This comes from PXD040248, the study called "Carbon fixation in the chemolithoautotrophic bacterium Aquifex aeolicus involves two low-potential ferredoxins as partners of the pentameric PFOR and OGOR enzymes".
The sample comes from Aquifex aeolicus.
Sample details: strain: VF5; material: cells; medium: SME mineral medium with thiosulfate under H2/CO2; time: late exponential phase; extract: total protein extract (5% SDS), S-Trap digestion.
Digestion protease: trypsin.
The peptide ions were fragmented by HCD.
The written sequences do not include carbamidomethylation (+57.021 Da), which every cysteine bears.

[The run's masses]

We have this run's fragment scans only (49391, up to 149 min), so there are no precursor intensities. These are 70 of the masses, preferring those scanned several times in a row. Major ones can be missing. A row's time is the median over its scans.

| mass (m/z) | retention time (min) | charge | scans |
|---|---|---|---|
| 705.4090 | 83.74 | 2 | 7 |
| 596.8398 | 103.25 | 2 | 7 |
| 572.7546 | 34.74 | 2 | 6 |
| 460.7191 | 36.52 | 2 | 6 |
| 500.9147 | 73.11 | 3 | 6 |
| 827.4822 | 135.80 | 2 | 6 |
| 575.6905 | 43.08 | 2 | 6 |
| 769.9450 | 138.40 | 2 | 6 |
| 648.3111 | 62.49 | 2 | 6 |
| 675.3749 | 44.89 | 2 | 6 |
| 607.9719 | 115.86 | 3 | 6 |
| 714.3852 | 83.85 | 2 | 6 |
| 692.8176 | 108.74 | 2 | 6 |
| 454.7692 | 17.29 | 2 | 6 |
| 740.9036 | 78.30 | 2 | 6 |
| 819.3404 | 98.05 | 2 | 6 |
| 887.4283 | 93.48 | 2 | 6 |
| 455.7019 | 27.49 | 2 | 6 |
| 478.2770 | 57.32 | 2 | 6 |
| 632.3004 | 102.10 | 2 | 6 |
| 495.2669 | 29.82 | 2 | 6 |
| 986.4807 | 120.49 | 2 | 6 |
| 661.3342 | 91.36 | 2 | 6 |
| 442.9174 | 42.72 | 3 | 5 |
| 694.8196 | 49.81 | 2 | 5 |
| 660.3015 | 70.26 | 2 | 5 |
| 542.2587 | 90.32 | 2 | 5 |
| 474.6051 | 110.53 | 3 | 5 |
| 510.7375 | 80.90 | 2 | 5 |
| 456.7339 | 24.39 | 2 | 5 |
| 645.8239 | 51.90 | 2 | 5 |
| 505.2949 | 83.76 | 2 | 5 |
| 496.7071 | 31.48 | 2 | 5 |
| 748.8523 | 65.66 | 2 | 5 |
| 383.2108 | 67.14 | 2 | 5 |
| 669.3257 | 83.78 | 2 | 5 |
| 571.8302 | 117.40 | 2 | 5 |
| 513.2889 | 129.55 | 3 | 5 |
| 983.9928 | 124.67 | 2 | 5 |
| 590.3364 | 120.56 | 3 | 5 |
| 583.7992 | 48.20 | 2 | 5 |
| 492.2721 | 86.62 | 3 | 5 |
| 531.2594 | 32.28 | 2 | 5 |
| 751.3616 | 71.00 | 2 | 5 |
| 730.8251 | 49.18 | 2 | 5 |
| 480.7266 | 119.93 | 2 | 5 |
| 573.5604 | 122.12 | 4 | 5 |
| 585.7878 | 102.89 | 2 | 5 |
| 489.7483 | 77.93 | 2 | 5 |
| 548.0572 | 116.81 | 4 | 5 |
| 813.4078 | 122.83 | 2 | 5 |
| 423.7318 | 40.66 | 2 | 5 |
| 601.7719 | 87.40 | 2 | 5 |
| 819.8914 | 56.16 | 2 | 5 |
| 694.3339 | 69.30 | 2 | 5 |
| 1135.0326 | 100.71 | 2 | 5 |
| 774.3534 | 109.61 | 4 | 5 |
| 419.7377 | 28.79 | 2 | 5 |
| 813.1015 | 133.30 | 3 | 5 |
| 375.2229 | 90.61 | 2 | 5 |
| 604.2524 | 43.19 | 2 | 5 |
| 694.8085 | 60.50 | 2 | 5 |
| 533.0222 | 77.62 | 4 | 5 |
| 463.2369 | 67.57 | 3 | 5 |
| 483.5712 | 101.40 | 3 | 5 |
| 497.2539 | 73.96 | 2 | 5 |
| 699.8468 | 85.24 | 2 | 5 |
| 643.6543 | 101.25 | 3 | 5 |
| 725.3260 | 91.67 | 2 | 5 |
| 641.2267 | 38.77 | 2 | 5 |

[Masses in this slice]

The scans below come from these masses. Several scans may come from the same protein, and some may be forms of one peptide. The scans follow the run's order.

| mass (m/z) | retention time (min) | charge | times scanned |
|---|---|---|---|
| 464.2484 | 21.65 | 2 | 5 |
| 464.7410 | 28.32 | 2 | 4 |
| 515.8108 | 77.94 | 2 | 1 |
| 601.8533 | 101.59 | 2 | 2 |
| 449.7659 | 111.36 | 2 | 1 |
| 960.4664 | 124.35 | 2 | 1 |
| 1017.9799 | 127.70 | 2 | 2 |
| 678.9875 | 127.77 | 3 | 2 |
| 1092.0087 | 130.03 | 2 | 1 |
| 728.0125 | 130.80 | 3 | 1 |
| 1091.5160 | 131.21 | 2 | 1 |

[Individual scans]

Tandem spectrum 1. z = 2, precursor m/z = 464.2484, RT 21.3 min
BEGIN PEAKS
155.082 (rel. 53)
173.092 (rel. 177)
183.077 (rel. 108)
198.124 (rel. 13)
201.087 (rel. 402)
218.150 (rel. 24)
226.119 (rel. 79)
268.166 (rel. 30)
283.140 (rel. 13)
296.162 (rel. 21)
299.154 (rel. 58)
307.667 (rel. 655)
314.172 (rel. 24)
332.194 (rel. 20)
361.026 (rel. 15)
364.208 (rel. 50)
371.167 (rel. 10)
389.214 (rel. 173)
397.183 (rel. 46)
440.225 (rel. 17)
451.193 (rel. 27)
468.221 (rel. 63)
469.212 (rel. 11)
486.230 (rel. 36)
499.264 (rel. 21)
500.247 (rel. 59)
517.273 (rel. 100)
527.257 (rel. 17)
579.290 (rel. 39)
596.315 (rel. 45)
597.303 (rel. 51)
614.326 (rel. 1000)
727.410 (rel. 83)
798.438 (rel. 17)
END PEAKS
Ranking:
- EALPQGNAK, probability 99%
Annotation:
218.150  y(2)
332.194  y(3)
389.214  y(4)
517.273  y(5)
614.326  y(6)
307.667  y(6) 2+
727.410  y(7)
364.208  y(7) 2+
201.087  b(2)
314.172  b(3)
500.247  y(5)-NH3
597.303  y(6)-NH3
299.154  y(6)-NH3 2+
183.077  b(2)-H2O
296.162  b(3)-H2O
173.092  a(2)
198.124  int PQ-CO
226.119  int PQ
283.140  int PQG
371.167  int QGNA
397.183  int PQGN
468.221  int PQGNA

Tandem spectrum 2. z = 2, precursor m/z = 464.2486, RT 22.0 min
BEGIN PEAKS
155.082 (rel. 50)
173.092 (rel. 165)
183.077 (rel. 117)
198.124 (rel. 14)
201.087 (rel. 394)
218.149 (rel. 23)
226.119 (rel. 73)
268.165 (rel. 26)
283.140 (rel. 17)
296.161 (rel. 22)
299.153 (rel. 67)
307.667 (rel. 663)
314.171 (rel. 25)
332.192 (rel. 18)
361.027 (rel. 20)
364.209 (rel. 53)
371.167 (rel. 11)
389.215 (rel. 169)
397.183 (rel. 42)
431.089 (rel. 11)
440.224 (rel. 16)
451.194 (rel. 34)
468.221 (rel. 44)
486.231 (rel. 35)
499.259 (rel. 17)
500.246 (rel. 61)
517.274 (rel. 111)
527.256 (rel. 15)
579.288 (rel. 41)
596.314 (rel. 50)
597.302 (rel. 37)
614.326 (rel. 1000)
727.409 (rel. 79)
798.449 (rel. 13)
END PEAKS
The same precursor as scan 1. Recurring here: scan 1's y(2), y(3), y(4), y(5), y(6), y(6) 2+, y(7) and y(7) 2+.
Ranking:
- EALPQGNAK, probability 99%
Annotation:
218.149  y(2)
332.192  y(3)
389.215  y(4)
517.274  y(5)
614.326  y(6)
307.667  y(6) 2+
727.409  y(7)
364.209  y(7) 2+
798.449  y(8)
201.087  b(2)
314.171  b(3)
500.246  y(5)-NH3
597.302  y(6)-NH3
299.153  y(6)-NH3 2+
183.077  b(2)-H2O
296.161  b(3)-H2O
173.092  a(2)
198.124  int PQ-CO
226.119  int PQ
283.140  int PQG
371.167  int QGNA
397.183  int PQGN
468.221  int PQGNA

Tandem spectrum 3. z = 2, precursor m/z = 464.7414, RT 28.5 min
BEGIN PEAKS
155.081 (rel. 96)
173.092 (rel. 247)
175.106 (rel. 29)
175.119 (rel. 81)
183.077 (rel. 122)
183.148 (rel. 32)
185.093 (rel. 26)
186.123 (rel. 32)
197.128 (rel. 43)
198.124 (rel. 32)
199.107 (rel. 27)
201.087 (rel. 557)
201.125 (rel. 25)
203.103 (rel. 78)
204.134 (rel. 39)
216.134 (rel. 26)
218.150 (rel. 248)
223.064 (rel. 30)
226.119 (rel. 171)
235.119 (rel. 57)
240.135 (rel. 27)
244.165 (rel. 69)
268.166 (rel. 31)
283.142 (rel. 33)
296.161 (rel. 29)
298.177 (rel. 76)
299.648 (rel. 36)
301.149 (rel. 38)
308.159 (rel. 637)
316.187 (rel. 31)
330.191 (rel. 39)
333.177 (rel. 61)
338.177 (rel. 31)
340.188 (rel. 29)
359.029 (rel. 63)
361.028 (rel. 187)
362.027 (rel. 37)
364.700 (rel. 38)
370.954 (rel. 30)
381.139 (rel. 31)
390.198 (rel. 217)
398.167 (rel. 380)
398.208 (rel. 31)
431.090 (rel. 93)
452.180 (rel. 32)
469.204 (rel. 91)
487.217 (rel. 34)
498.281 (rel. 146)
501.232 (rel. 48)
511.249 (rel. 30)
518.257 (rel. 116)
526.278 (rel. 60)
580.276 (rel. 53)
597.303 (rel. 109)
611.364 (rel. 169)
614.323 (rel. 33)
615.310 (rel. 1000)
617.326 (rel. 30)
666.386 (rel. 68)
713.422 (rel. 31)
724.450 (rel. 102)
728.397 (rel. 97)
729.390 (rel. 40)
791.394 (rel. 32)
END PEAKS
Relative to scan 2, the neutral mass is about 0.99 Da heavier. The peaks in common include scan 2's b(2) and y(2). Moved by the same mass, divided by the ion's charge: scan 2's y(3) to 333.177, y(4) to 390.198, y(5) to 518.257, y(6) to 615.310, y(6) 2+ to 308.159.
Ranking:
- EALPQGN[Deamidated]AK, probability 99%
Annotation:
218.150  y(2)
333.177  y(3)
390.198  y(4)
518.257  y(5)
615.310  y(6)
308.159  y(6) 2+
728.397  y(7)
364.700  y(7) 2+
201.087  b(2)
201.125  y(2)-NH3
501.232  y(5)-NH3
299.648  y(6)-NH3 2+
183.077  b(2)-H2O
296.161  b(3)-H2O
173.092  a(2)
198.124  int PQ-CO
226.119  int PQ
283.142  int PQG
398.167  int PQGN[Deamidated]
469.204  int PQGN[Deamidated]A

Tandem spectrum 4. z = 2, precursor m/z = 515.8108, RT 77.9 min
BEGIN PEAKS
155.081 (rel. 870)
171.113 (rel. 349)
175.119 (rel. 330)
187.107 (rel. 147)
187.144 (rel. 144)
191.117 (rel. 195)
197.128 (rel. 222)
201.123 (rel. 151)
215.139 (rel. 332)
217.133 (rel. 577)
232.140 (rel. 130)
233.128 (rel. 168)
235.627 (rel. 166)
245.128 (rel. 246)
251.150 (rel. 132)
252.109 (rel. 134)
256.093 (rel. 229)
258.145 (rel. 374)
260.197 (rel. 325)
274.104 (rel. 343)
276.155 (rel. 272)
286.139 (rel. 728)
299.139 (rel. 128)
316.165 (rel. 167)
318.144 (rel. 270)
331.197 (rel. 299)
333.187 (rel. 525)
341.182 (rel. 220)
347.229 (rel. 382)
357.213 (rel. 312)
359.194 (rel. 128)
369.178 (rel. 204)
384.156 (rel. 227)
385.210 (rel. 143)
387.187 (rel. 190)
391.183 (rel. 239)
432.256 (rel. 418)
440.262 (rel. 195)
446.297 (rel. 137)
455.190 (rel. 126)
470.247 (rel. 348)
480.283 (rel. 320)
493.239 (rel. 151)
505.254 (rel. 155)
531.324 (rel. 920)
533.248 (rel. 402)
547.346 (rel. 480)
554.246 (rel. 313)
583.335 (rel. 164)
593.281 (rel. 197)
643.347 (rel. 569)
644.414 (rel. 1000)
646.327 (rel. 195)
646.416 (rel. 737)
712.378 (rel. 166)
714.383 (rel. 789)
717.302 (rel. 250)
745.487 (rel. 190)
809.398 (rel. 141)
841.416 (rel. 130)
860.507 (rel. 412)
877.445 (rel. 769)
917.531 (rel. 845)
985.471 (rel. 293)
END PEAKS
Ranking:
- LGDVVTVTVK, probability 99%
Annotation:
347.229  y(3)
446.297  y(4)
547.346  y(5)
646.416  y(6)
745.487  y(7)
860.507  y(8)
917.531  y(9)
171.113  b(2)
286.139  b(3)
385.210  b(4)
258.145  a(3)
357.213  a(4)

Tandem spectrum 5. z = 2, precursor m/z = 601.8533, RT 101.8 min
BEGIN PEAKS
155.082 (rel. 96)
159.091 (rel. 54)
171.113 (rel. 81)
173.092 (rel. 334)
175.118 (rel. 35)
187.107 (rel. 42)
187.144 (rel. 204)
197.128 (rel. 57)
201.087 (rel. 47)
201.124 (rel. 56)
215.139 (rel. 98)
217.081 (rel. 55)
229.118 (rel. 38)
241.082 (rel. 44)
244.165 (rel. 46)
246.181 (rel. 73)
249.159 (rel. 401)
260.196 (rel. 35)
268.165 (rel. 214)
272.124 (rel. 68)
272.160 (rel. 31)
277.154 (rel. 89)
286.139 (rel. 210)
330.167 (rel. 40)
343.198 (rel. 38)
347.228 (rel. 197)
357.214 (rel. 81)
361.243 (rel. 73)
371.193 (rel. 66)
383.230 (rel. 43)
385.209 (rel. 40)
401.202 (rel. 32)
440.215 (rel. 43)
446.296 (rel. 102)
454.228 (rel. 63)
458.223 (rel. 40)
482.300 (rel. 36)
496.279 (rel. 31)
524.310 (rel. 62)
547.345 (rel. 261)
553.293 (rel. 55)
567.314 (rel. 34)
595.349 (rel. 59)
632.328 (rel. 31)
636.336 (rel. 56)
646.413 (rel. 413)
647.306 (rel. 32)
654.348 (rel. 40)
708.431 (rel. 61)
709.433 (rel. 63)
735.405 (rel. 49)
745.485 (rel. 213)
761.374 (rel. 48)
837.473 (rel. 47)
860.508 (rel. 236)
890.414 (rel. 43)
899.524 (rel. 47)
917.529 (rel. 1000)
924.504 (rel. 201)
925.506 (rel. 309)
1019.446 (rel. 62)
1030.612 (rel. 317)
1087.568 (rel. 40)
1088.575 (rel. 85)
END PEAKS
Against scan 4, this peptide measures about 172.09 Da heavier. Shared peaks include that scan's y(3), y(4), y(5), y(6), y(7), y(8) and y(9). Moved by the same mass: that scan's b(2) to 343.198 (b(4) here), b(3) to 458.223 (b(5) here).
Ranking:
- ATLGDVVTVTVK, probability 99%
Annotation:
246.181  y(2)
347.228  y(3)
446.296  y(4)
547.345  y(5)
646.413  y(6)
745.485  y(7)
860.508  y(8)
917.529  y(9)
1030.612  y(10)
173.092  b(2)
343.198  b(4)
458.223  b(5)
899.524  y(9)-H2O
155.082  b(2)-H2O
268.165  b(3)-H2O
440.215  b(5)-H2O
171.113  int LG
187.144  int TL-CO
197.128  int TL-H2O
201.124  int VT
215.139  int TL
272.124  int GDV
272.160  int TLG
286.139  int LGD
371.193  int GDVV
385.209  int LGDV

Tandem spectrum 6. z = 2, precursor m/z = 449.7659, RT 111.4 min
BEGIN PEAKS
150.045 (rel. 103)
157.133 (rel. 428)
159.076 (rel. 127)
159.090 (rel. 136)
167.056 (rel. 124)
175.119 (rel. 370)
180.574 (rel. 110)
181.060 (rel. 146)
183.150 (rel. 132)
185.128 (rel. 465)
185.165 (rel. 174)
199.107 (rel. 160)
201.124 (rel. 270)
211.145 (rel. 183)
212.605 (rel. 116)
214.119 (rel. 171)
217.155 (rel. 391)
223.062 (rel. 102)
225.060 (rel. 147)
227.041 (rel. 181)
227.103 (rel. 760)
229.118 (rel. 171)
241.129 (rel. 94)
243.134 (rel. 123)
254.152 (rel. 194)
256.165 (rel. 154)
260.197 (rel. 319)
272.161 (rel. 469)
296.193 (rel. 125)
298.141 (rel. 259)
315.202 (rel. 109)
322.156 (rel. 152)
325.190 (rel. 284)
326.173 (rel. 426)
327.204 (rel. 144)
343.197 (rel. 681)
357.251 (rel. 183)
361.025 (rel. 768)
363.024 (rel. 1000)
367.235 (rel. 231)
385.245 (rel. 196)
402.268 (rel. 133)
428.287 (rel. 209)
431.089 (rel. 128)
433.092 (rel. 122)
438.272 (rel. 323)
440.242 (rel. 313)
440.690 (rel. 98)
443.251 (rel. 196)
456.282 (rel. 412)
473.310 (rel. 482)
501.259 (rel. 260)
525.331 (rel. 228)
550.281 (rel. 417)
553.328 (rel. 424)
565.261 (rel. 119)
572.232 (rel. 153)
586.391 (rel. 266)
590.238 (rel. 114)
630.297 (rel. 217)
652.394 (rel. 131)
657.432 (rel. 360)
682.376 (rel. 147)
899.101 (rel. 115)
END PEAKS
Ranking:
- IASLAPEVV, probability 99%
Annotation:
217.155  y(2)
443.251  y(4)
185.128  b(2)
272.161  b(3)
385.245  b(4)
456.282  b(5)
553.328  b(6)
682.376  b(7)
254.152  b(3)-H2O
367.235  b(4)-H2O
438.272  b(5)-H2O
157.133  a(2)
357.251  a(4)
428.287  a(5)
298.141  int APE
326.173  int PEV
343.197  int ASLA
Probably mixed in: GGSDTTAVALAAALK, 3+, precursor 449.25. Ions: y(2) 260.197, y(4) 402.268, y(5) 473.310, y(6) 586.391, b(7) 590.238, y(7) 657.432

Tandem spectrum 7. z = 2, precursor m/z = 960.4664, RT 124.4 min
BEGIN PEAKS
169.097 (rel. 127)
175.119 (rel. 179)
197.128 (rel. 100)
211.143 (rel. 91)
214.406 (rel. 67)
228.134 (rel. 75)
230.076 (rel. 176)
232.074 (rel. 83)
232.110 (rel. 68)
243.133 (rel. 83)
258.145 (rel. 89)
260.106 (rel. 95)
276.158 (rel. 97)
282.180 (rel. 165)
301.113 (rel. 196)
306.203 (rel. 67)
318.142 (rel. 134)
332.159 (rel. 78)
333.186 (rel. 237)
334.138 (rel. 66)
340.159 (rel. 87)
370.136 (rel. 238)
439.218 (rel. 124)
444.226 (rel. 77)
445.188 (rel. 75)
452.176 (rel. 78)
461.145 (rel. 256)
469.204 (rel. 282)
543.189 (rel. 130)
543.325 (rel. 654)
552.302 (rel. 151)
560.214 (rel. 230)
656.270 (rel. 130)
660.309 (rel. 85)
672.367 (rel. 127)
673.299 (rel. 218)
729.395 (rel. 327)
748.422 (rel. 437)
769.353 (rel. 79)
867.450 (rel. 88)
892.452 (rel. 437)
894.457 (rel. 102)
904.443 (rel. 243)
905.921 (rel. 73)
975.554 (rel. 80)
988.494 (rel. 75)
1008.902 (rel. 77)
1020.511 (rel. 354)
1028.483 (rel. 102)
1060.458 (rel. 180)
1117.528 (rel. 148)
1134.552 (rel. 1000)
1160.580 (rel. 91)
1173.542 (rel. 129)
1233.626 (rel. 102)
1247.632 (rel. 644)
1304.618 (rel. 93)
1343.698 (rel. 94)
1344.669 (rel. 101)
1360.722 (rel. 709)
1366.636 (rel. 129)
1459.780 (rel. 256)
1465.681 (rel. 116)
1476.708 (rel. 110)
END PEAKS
Ranking:
- DNACVLLNQYGEPLGTR, probability 99%
Annotation:
175.119  y(1)
333.186  y(3)
543.325  y(5)
672.367  y(6)
729.395  y(7)
892.452  y(8)
1020.511  y(9)
1134.552  y(10)
1247.632  y(11)
1360.722  y(12)
1459.780  y(13)
230.076  b(2)
301.113  b(3)
461.145  b(4)
560.214  b(5)
673.299  b(6)
1028.483  b(9)
1117.528  y(10)-NH3
1343.698  y(12)-NH3
543.189  b(5)-NH3
656.270  b(6)-NH3
769.353  b(7)-NH3
1173.542  b(10)-H2O
211.143  int PL
228.134  int LN
232.074  int AC
232.110  int CV-CO
260.106  int CV
444.226  int ACVL
445.188  int NACV

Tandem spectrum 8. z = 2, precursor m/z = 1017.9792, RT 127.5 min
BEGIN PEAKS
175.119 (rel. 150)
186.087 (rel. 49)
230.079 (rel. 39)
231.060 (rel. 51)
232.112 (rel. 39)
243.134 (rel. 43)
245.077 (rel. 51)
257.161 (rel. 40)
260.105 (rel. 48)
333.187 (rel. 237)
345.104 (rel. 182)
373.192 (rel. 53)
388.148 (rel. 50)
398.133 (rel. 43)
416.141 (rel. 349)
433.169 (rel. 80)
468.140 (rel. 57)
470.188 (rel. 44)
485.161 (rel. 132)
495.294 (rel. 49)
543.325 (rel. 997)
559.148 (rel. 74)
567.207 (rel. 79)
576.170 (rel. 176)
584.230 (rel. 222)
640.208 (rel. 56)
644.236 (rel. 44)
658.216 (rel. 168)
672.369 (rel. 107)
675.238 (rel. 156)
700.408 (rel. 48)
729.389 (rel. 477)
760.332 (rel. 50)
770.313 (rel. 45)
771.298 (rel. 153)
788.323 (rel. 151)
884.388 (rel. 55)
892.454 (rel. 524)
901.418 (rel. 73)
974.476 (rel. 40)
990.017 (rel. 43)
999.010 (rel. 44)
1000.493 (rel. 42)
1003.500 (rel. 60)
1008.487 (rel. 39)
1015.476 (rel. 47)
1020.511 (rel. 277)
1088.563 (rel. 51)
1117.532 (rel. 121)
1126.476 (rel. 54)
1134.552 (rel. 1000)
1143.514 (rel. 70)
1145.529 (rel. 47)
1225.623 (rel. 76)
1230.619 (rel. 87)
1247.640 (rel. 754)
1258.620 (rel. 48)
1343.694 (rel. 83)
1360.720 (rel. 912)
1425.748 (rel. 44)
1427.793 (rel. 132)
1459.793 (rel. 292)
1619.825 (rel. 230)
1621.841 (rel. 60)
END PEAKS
Relative to scan 7, the neutral mass is about 115.03 Da heavier. The peaks in common include scan 7's y(6), y(7), y(8), y(9), y(10), y(11), y(12) and y(13). Shifted by that mass: scan 7's b(2) to 345.104 (b(3) here), b(3) to 416.141 (b(4) here), b(4) to 576.170 (b(5) here), b(5) to 675.238 (b(6) here), b(6) to 788.323 (b(7) here).
Ranking:
- DDNACVLLNQYGEPLGTR, probability 99%
Annotation:
175.119  y(1)
333.187  y(3)
543.325  y(5)
672.369  y(6)
729.389  y(7)
892.454  y(8)
1020.511  y(9)
1134.552  y(10)
1247.640  y(11)
1360.720  y(12)
1459.793  y(13)
1619.825  y(14)
231.060  b(2)
345.104  b(3)
416.141  b(4)
576.170  b(5)
675.238  b(6)
788.323  b(7)
901.418  b(8)
1143.514  b(10)
1117.532  y(10)-NH3
1230.619  y(11)-NH3
1343.694  y(12)-NH3
398.133  b(4)-H2O
559.148  b(5)-NH3
658.216  b(6)-NH3
770.313  b(7)-H2O
771.298  b(7)-NH3
884.388  b(8)-NH3
1126.476  b(10)-NH3
388.148  a(4)
760.332  a(7)
186.087  int NA
230.079  int DN
232.112  int CV-CO
260.105  int CV
373.192  int CVL

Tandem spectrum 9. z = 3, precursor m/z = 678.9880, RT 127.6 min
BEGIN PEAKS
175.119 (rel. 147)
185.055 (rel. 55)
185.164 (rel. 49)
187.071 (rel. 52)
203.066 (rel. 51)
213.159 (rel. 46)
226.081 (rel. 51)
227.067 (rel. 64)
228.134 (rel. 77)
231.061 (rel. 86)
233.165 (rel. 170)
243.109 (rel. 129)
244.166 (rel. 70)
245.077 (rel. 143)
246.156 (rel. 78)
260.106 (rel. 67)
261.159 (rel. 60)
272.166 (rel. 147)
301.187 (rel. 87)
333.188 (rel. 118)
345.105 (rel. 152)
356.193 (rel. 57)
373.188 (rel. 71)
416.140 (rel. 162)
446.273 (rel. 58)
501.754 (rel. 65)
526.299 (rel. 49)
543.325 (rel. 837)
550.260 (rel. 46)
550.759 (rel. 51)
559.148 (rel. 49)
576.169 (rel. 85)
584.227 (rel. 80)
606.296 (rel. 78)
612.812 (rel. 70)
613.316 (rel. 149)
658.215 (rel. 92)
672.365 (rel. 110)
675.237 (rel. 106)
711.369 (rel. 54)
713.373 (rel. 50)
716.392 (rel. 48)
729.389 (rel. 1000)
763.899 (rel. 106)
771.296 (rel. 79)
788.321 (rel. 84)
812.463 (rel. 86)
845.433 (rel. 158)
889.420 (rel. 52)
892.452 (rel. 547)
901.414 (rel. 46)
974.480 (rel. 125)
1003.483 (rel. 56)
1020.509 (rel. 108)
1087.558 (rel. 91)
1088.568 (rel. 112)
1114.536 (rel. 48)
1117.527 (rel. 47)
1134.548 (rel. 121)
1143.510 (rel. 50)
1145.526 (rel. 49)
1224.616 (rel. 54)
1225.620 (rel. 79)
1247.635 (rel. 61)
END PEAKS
Same neutral mass as scan 8, in a different charge state and at about the same time. Recurring here: that scan's y(3), y(5), y(6), y(7), y(8), y(9), y(10) and y(11).
Ranking:
- DDNACVLLNQYGEPLGTR, probability 99%
Annotation:
175.119  y(1)
333.188  y(3)
446.273  y(4)
543.325  y(5)
272.166  y(5) 2+
672.365  y(6)
729.389  y(7)
892.452  y(8)
1020.509  y(9)
1134.548  y(10)
1247.635  y(11)
231.061  b(2)
345.105  b(3)
416.140  b(4)
576.169  b(5)
675.237  b(6)
788.321  b(7)
901.414  b(8)
1143.510  b(10)
526.299  y(5)-NH3
711.369  y(7)-H2O
356.193  y(7)-H2O 2+
1003.483  y(9)-NH3
501.754  y(9)-H2O 2+
1117.527  y(10)-NH3
559.148  b(5)-NH3
658.215  b(6)-NH3
771.296  b(7)-NH3
203.066  a(2)
185.164  int VL-CO
187.071  int GE
213.159  int VL
228.134  int LN
243.109  int NQ
260.106  int CV
373.188  int CVL

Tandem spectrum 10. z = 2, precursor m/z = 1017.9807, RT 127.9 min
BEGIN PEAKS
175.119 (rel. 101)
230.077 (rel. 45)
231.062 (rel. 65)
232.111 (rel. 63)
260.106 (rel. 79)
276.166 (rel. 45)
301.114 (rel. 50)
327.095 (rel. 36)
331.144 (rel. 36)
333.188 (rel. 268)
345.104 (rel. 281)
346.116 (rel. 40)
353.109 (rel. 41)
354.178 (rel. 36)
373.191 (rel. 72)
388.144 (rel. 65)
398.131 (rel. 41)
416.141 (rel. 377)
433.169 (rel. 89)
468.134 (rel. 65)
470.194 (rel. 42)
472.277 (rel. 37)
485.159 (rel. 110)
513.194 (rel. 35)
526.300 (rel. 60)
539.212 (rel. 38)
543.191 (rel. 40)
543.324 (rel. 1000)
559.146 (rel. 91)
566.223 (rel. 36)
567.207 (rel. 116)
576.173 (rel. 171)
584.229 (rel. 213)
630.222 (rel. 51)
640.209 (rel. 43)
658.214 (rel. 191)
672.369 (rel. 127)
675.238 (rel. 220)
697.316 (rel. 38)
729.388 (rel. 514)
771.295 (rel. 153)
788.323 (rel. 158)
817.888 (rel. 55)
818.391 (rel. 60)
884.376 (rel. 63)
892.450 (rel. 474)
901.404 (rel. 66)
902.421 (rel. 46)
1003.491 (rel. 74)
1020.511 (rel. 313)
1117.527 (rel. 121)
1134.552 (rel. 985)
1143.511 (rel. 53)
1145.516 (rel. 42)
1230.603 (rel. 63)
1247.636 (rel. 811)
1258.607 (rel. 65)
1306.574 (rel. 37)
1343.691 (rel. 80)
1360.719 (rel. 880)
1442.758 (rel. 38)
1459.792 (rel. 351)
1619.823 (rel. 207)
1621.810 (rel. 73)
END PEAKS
Same precursor as scan 8 and at about the same time. Recurring here: that scan's y(7), y(8), y(9), y(10), y(11), y(12), y(13) and y(14).
Ranking:
- DDNACVLLNQYGEPLGTR, probability 99%
Annotation:
175.119  y(1)
276.166  y(2)
333.188  y(3)
543.324  y(5)
672.369  y(6)
729.388  y(7)
892.450  y(8)
1020.511  y(9)
1134.552  y(10)
1247.636  y(11)
1360.719  y(12)
1459.792  y(13)
1619.823  y(14)
231.062  b(2)
345.104  b(3)
416.141  b(4)
576.173  b(5)
675.238  b(6)
788.323  b(7)
901.404  b(8)
1143.511  b(10)
1306.574  b(11)
526.300  y(5)-NH3
1003.491  y(9)-NH3
1117.527  y(10)-NH3
1230.603  y(11)-NH3
1343.691  y(12)-NH3
1442.758  y(13)-NH3
327.095  b(3)-H2O
398.131  b(4)-H2O
559.146  b(5)-NH3
658.214  b(6)-NH3
771.295  b(7)-NH3
884.376  b(8)-NH3
388.144  a(4)
230.077  int DN
232.111  int CV-CO
260.106  int CV
301.114  int DNA
331.144  int ACV
346.116  int NAC
373.191  int CVL

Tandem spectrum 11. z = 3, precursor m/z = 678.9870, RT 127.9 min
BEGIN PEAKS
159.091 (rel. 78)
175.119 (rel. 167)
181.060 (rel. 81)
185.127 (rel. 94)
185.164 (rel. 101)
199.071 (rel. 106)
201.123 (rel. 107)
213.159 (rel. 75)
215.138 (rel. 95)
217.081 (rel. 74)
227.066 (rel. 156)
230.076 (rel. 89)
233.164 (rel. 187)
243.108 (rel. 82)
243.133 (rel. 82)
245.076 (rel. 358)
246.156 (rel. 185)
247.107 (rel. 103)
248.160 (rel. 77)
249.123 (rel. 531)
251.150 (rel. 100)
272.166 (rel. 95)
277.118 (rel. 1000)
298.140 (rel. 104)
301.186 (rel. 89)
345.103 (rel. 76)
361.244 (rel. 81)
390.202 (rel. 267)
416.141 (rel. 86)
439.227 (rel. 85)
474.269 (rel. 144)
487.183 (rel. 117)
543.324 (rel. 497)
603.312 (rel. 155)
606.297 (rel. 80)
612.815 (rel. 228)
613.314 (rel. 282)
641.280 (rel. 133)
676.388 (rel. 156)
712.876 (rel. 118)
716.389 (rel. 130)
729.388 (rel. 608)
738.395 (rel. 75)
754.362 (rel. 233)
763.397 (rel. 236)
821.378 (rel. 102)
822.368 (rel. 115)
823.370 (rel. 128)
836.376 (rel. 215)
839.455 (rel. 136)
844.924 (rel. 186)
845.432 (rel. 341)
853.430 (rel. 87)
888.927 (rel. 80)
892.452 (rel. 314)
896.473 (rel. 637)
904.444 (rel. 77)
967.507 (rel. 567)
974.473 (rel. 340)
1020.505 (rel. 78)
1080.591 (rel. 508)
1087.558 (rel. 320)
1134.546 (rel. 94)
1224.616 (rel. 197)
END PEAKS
Same precursor as scan 9 and at about the same time. The peaks in common include that scan's b(4), y(1), y(5), y(5) 2+, y(7), y(8), y(9) and y(10).
Ranking:
- DDNACVLLNQYGEPLGTR, probability 90%
Annotation:
175.119  y(1)
543.324  y(5)
272.166  y(5) 2+
729.388  y(7)
892.452  y(8)
1020.505  y(9)
1134.546  y(10)
345.103  b(3)
416.141  b(4)

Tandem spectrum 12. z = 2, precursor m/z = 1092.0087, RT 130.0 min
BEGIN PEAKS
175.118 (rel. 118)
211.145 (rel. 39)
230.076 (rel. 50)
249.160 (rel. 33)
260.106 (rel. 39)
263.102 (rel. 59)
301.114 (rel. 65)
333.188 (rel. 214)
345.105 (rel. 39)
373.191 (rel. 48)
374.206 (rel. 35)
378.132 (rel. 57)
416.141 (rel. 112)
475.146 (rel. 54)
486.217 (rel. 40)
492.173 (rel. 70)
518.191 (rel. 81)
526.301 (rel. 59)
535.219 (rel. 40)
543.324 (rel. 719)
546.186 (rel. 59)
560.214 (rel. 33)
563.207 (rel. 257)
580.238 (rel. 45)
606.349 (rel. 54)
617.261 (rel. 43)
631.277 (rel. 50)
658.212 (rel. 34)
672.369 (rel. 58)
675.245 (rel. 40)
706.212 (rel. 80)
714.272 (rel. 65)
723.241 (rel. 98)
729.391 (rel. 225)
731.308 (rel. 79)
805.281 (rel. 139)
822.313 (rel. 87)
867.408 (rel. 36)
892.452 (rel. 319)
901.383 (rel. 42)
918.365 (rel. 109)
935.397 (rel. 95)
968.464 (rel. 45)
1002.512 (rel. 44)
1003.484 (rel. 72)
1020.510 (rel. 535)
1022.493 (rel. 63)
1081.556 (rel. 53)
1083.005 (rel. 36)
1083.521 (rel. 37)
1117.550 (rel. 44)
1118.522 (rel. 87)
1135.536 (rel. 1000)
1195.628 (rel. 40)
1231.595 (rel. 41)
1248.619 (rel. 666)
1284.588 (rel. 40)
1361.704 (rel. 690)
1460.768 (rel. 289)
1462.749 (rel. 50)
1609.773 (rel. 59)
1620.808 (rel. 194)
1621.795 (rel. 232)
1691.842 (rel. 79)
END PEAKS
Relative to scan 10, this peptide measures about 148.06 Da heavier. The peaks in common include scan 10's y(1), y(3), y(5), y(6), y(7), y(8) and y(9).
Ranking:
- FDDNACVLLN[Deamidated]QYGEPLGTR, probability 99%
Annotation:
175.118  y(1)
333.188  y(3)
543.324  y(5)
672.369  y(6)
729.391  y(7)
892.452  y(8)
1020.510  y(9)
1135.536  y(10)
1248.619  y(11)
1361.704  y(12)
1460.768  y(13)
1620.808  y(14)
1691.842  y(15)
263.102  b(2)
378.132  b(3)
492.173  b(4)
563.207  b(5)
723.241  b(6)
822.313  b(7)
935.397  b(8)
526.301  y(5)-NH3
1002.512  y(9)-H2O
1003.484  y(9)-NH3
1118.522  y(10)-NH3
1231.595  y(11)-NH3
475.146  b(4)-NH3
546.186  b(5)-NH3
706.212  b(6)-NH3
805.281  b(7)-NH3
918.365  b(8)-NH3
1083.005  parent-H2O 2+
211.145  int PL
230.076  int DN
260.106  int CV
301.114  int DNA
345.105  int DDN
373.191  int CVL
416.141  int DDNA

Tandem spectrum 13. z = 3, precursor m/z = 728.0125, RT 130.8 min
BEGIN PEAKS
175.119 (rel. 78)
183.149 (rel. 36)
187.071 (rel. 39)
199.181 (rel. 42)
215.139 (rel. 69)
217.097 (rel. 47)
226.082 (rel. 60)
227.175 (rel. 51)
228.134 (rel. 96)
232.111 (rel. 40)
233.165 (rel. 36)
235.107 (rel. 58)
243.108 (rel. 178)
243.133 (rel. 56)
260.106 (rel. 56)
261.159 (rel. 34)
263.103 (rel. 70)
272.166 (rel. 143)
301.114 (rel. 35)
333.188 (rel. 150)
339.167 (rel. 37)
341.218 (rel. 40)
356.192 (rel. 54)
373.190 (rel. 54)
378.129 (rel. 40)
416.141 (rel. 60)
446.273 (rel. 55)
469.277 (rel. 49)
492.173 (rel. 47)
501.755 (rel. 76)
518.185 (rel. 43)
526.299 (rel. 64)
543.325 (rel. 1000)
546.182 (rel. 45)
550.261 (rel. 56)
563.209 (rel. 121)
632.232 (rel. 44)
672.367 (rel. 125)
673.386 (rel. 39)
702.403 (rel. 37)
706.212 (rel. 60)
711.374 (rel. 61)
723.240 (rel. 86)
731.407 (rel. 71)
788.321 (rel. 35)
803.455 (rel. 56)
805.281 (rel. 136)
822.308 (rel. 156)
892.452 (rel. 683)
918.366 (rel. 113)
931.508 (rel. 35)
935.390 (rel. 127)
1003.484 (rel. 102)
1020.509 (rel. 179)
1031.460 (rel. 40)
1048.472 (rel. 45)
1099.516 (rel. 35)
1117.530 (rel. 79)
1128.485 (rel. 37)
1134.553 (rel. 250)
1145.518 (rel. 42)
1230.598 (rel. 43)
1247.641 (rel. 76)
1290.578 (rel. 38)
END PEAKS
Against scan 12, this peptide measures about 0.99 Da lighter. The peaks in common include that scan's b(7), b(8), y(1), y(3), y(5), y(6), y(8) and y(9). Shifted by that mass: scan 12's y(10) to 1134.553, y(11) to 1247.641.
Ranking:
- FDDNACVLLNQYGEPLGTR, probability 99%
Annotation:
175.119  y(1)
333.188  y(3)
446.273  y(4)
543.325  y(5)
272.166  y(5) 2+
672.367  y(6)
892.452  y(8)
1020.509  y(9)
1134.553  y(10)
1247.641  y(11)
263.103  b(2)
378.129  b(3)
492.173  b(4)
563.209  b(5)
723.240  b(6)
822.308  b(7)
935.390  b(8)
1048.472  b(9)
1290.578  b(11)
526.299  y(5)-NH3
711.374  y(7)-H2O
356.192  y(7)-H2O 2+
1003.484  y(9)-NH3
501.755  y(9)-H2O 2+
1117.530  y(10)-NH3
546.182  b(5)-NH3
706.212  b(6)-NH3
805.281  b(7)-NH3
918.366  b(8)-NH3
235.107  a(2)
187.071  int GE
199.181  int LL-CO
227.175  int LL
228.134  int LN
232.111  int CV-CO
243.108  int NQ
260.106  int CV
301.114  int DNA
341.218  int LLN
373.190  int CVL
416.141  int DDNA
469.277  int LLNQ

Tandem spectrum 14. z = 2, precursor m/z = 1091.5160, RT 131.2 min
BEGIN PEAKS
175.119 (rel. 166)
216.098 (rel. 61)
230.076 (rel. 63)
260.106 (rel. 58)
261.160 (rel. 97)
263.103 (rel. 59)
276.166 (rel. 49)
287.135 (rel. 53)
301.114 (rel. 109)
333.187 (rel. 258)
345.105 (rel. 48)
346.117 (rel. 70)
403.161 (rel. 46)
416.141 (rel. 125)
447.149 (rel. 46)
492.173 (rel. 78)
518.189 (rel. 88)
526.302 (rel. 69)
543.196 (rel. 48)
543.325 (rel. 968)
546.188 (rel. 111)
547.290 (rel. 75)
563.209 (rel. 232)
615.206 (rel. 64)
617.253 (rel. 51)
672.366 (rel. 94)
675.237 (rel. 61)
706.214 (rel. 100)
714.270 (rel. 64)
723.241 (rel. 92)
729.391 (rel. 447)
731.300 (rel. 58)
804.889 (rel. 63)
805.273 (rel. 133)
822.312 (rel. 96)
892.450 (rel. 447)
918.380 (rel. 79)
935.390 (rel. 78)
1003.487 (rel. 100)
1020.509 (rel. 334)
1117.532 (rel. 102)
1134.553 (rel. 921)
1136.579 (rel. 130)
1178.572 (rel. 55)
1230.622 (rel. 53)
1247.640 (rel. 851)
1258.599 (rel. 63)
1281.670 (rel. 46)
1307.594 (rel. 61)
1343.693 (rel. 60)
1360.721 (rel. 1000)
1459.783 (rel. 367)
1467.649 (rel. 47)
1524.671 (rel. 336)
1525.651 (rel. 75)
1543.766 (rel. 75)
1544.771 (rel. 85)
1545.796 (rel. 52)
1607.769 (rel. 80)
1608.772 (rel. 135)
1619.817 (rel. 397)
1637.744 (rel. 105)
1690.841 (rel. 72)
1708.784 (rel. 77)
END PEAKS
The same neutral mass as scan 13, at another charge and at about the same time. The peaks in common include that scan's y(1), y(3), y(5), y(6), y(8), y(9), y(10) and y(11).
Ranking:
- FDDNACVLLNQYGEPLGTR, probability 99%
Annotation:
175.119  y(1)
276.166  y(2)
333.187  y(3)
543.325  y(5)
672.366  y(6)
729.391  y(7)
892.450  y(8)
1020.509  y(9)
1134.553  y(10)
1247.640  y(11)
1360.721  y(12)
1459.783  y(13)
1619.817  y(14)
1690.841  y(15)
263.103  b(2)
492.173  b(4)
563.209  b(5)
723.241  b(6)
822.312  b(7)
935.390  b(8)
526.302  y(5)-NH3
1003.487  y(9)-NH3
1117.532  y(10)-NH3
1230.622  y(11)-NH3
1343.693  y(12)-NH3
546.188  b(5)-NH3
706.214  b(6)-NH3
805.273  b(7)-NH3
230.076  int DN
260.106  int CV
301.114  int DNA
345.105  int DDN
346.117  int NAC
416.141  int DDNA

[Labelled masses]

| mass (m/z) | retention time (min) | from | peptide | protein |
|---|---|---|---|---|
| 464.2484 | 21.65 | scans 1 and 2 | EALPQGNAK | rplN |
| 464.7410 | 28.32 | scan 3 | EALPQGN[Deamidated]AK | rplN |
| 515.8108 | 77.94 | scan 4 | LGDVVTVTVK | rplN |
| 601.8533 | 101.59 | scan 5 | ATLGDVVTVTVK | rplN |
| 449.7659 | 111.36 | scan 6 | IASLAPEVV | rplN |
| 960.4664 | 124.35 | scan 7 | DNACVLLNQYGEPLGTR | rplN |
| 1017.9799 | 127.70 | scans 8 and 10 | DDNACVLLNQYGEPLGTR | rplN |
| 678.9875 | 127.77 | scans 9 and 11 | DDNACVLLNQYGEPLGTR | rplN |
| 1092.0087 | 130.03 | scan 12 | FDDNACVLLN[Deamidated]QYGEPLGTR | rplN |
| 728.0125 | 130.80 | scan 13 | FDDNACVLLNQYGEPLGTR | rplN |
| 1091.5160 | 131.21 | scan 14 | FDDNACVLLNQYGEPLGTR | rplN |

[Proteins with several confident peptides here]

- Scans 1, 2, 3, 4, 5, 6, 7, 8, 9, 10, 11, 12, 13 and 14: 7 peptides of Large ribosomal subunit protein uL14 (rplN, O67570). These scans cover residues 32-52, 78-96 and 113-121 of its 121 residues.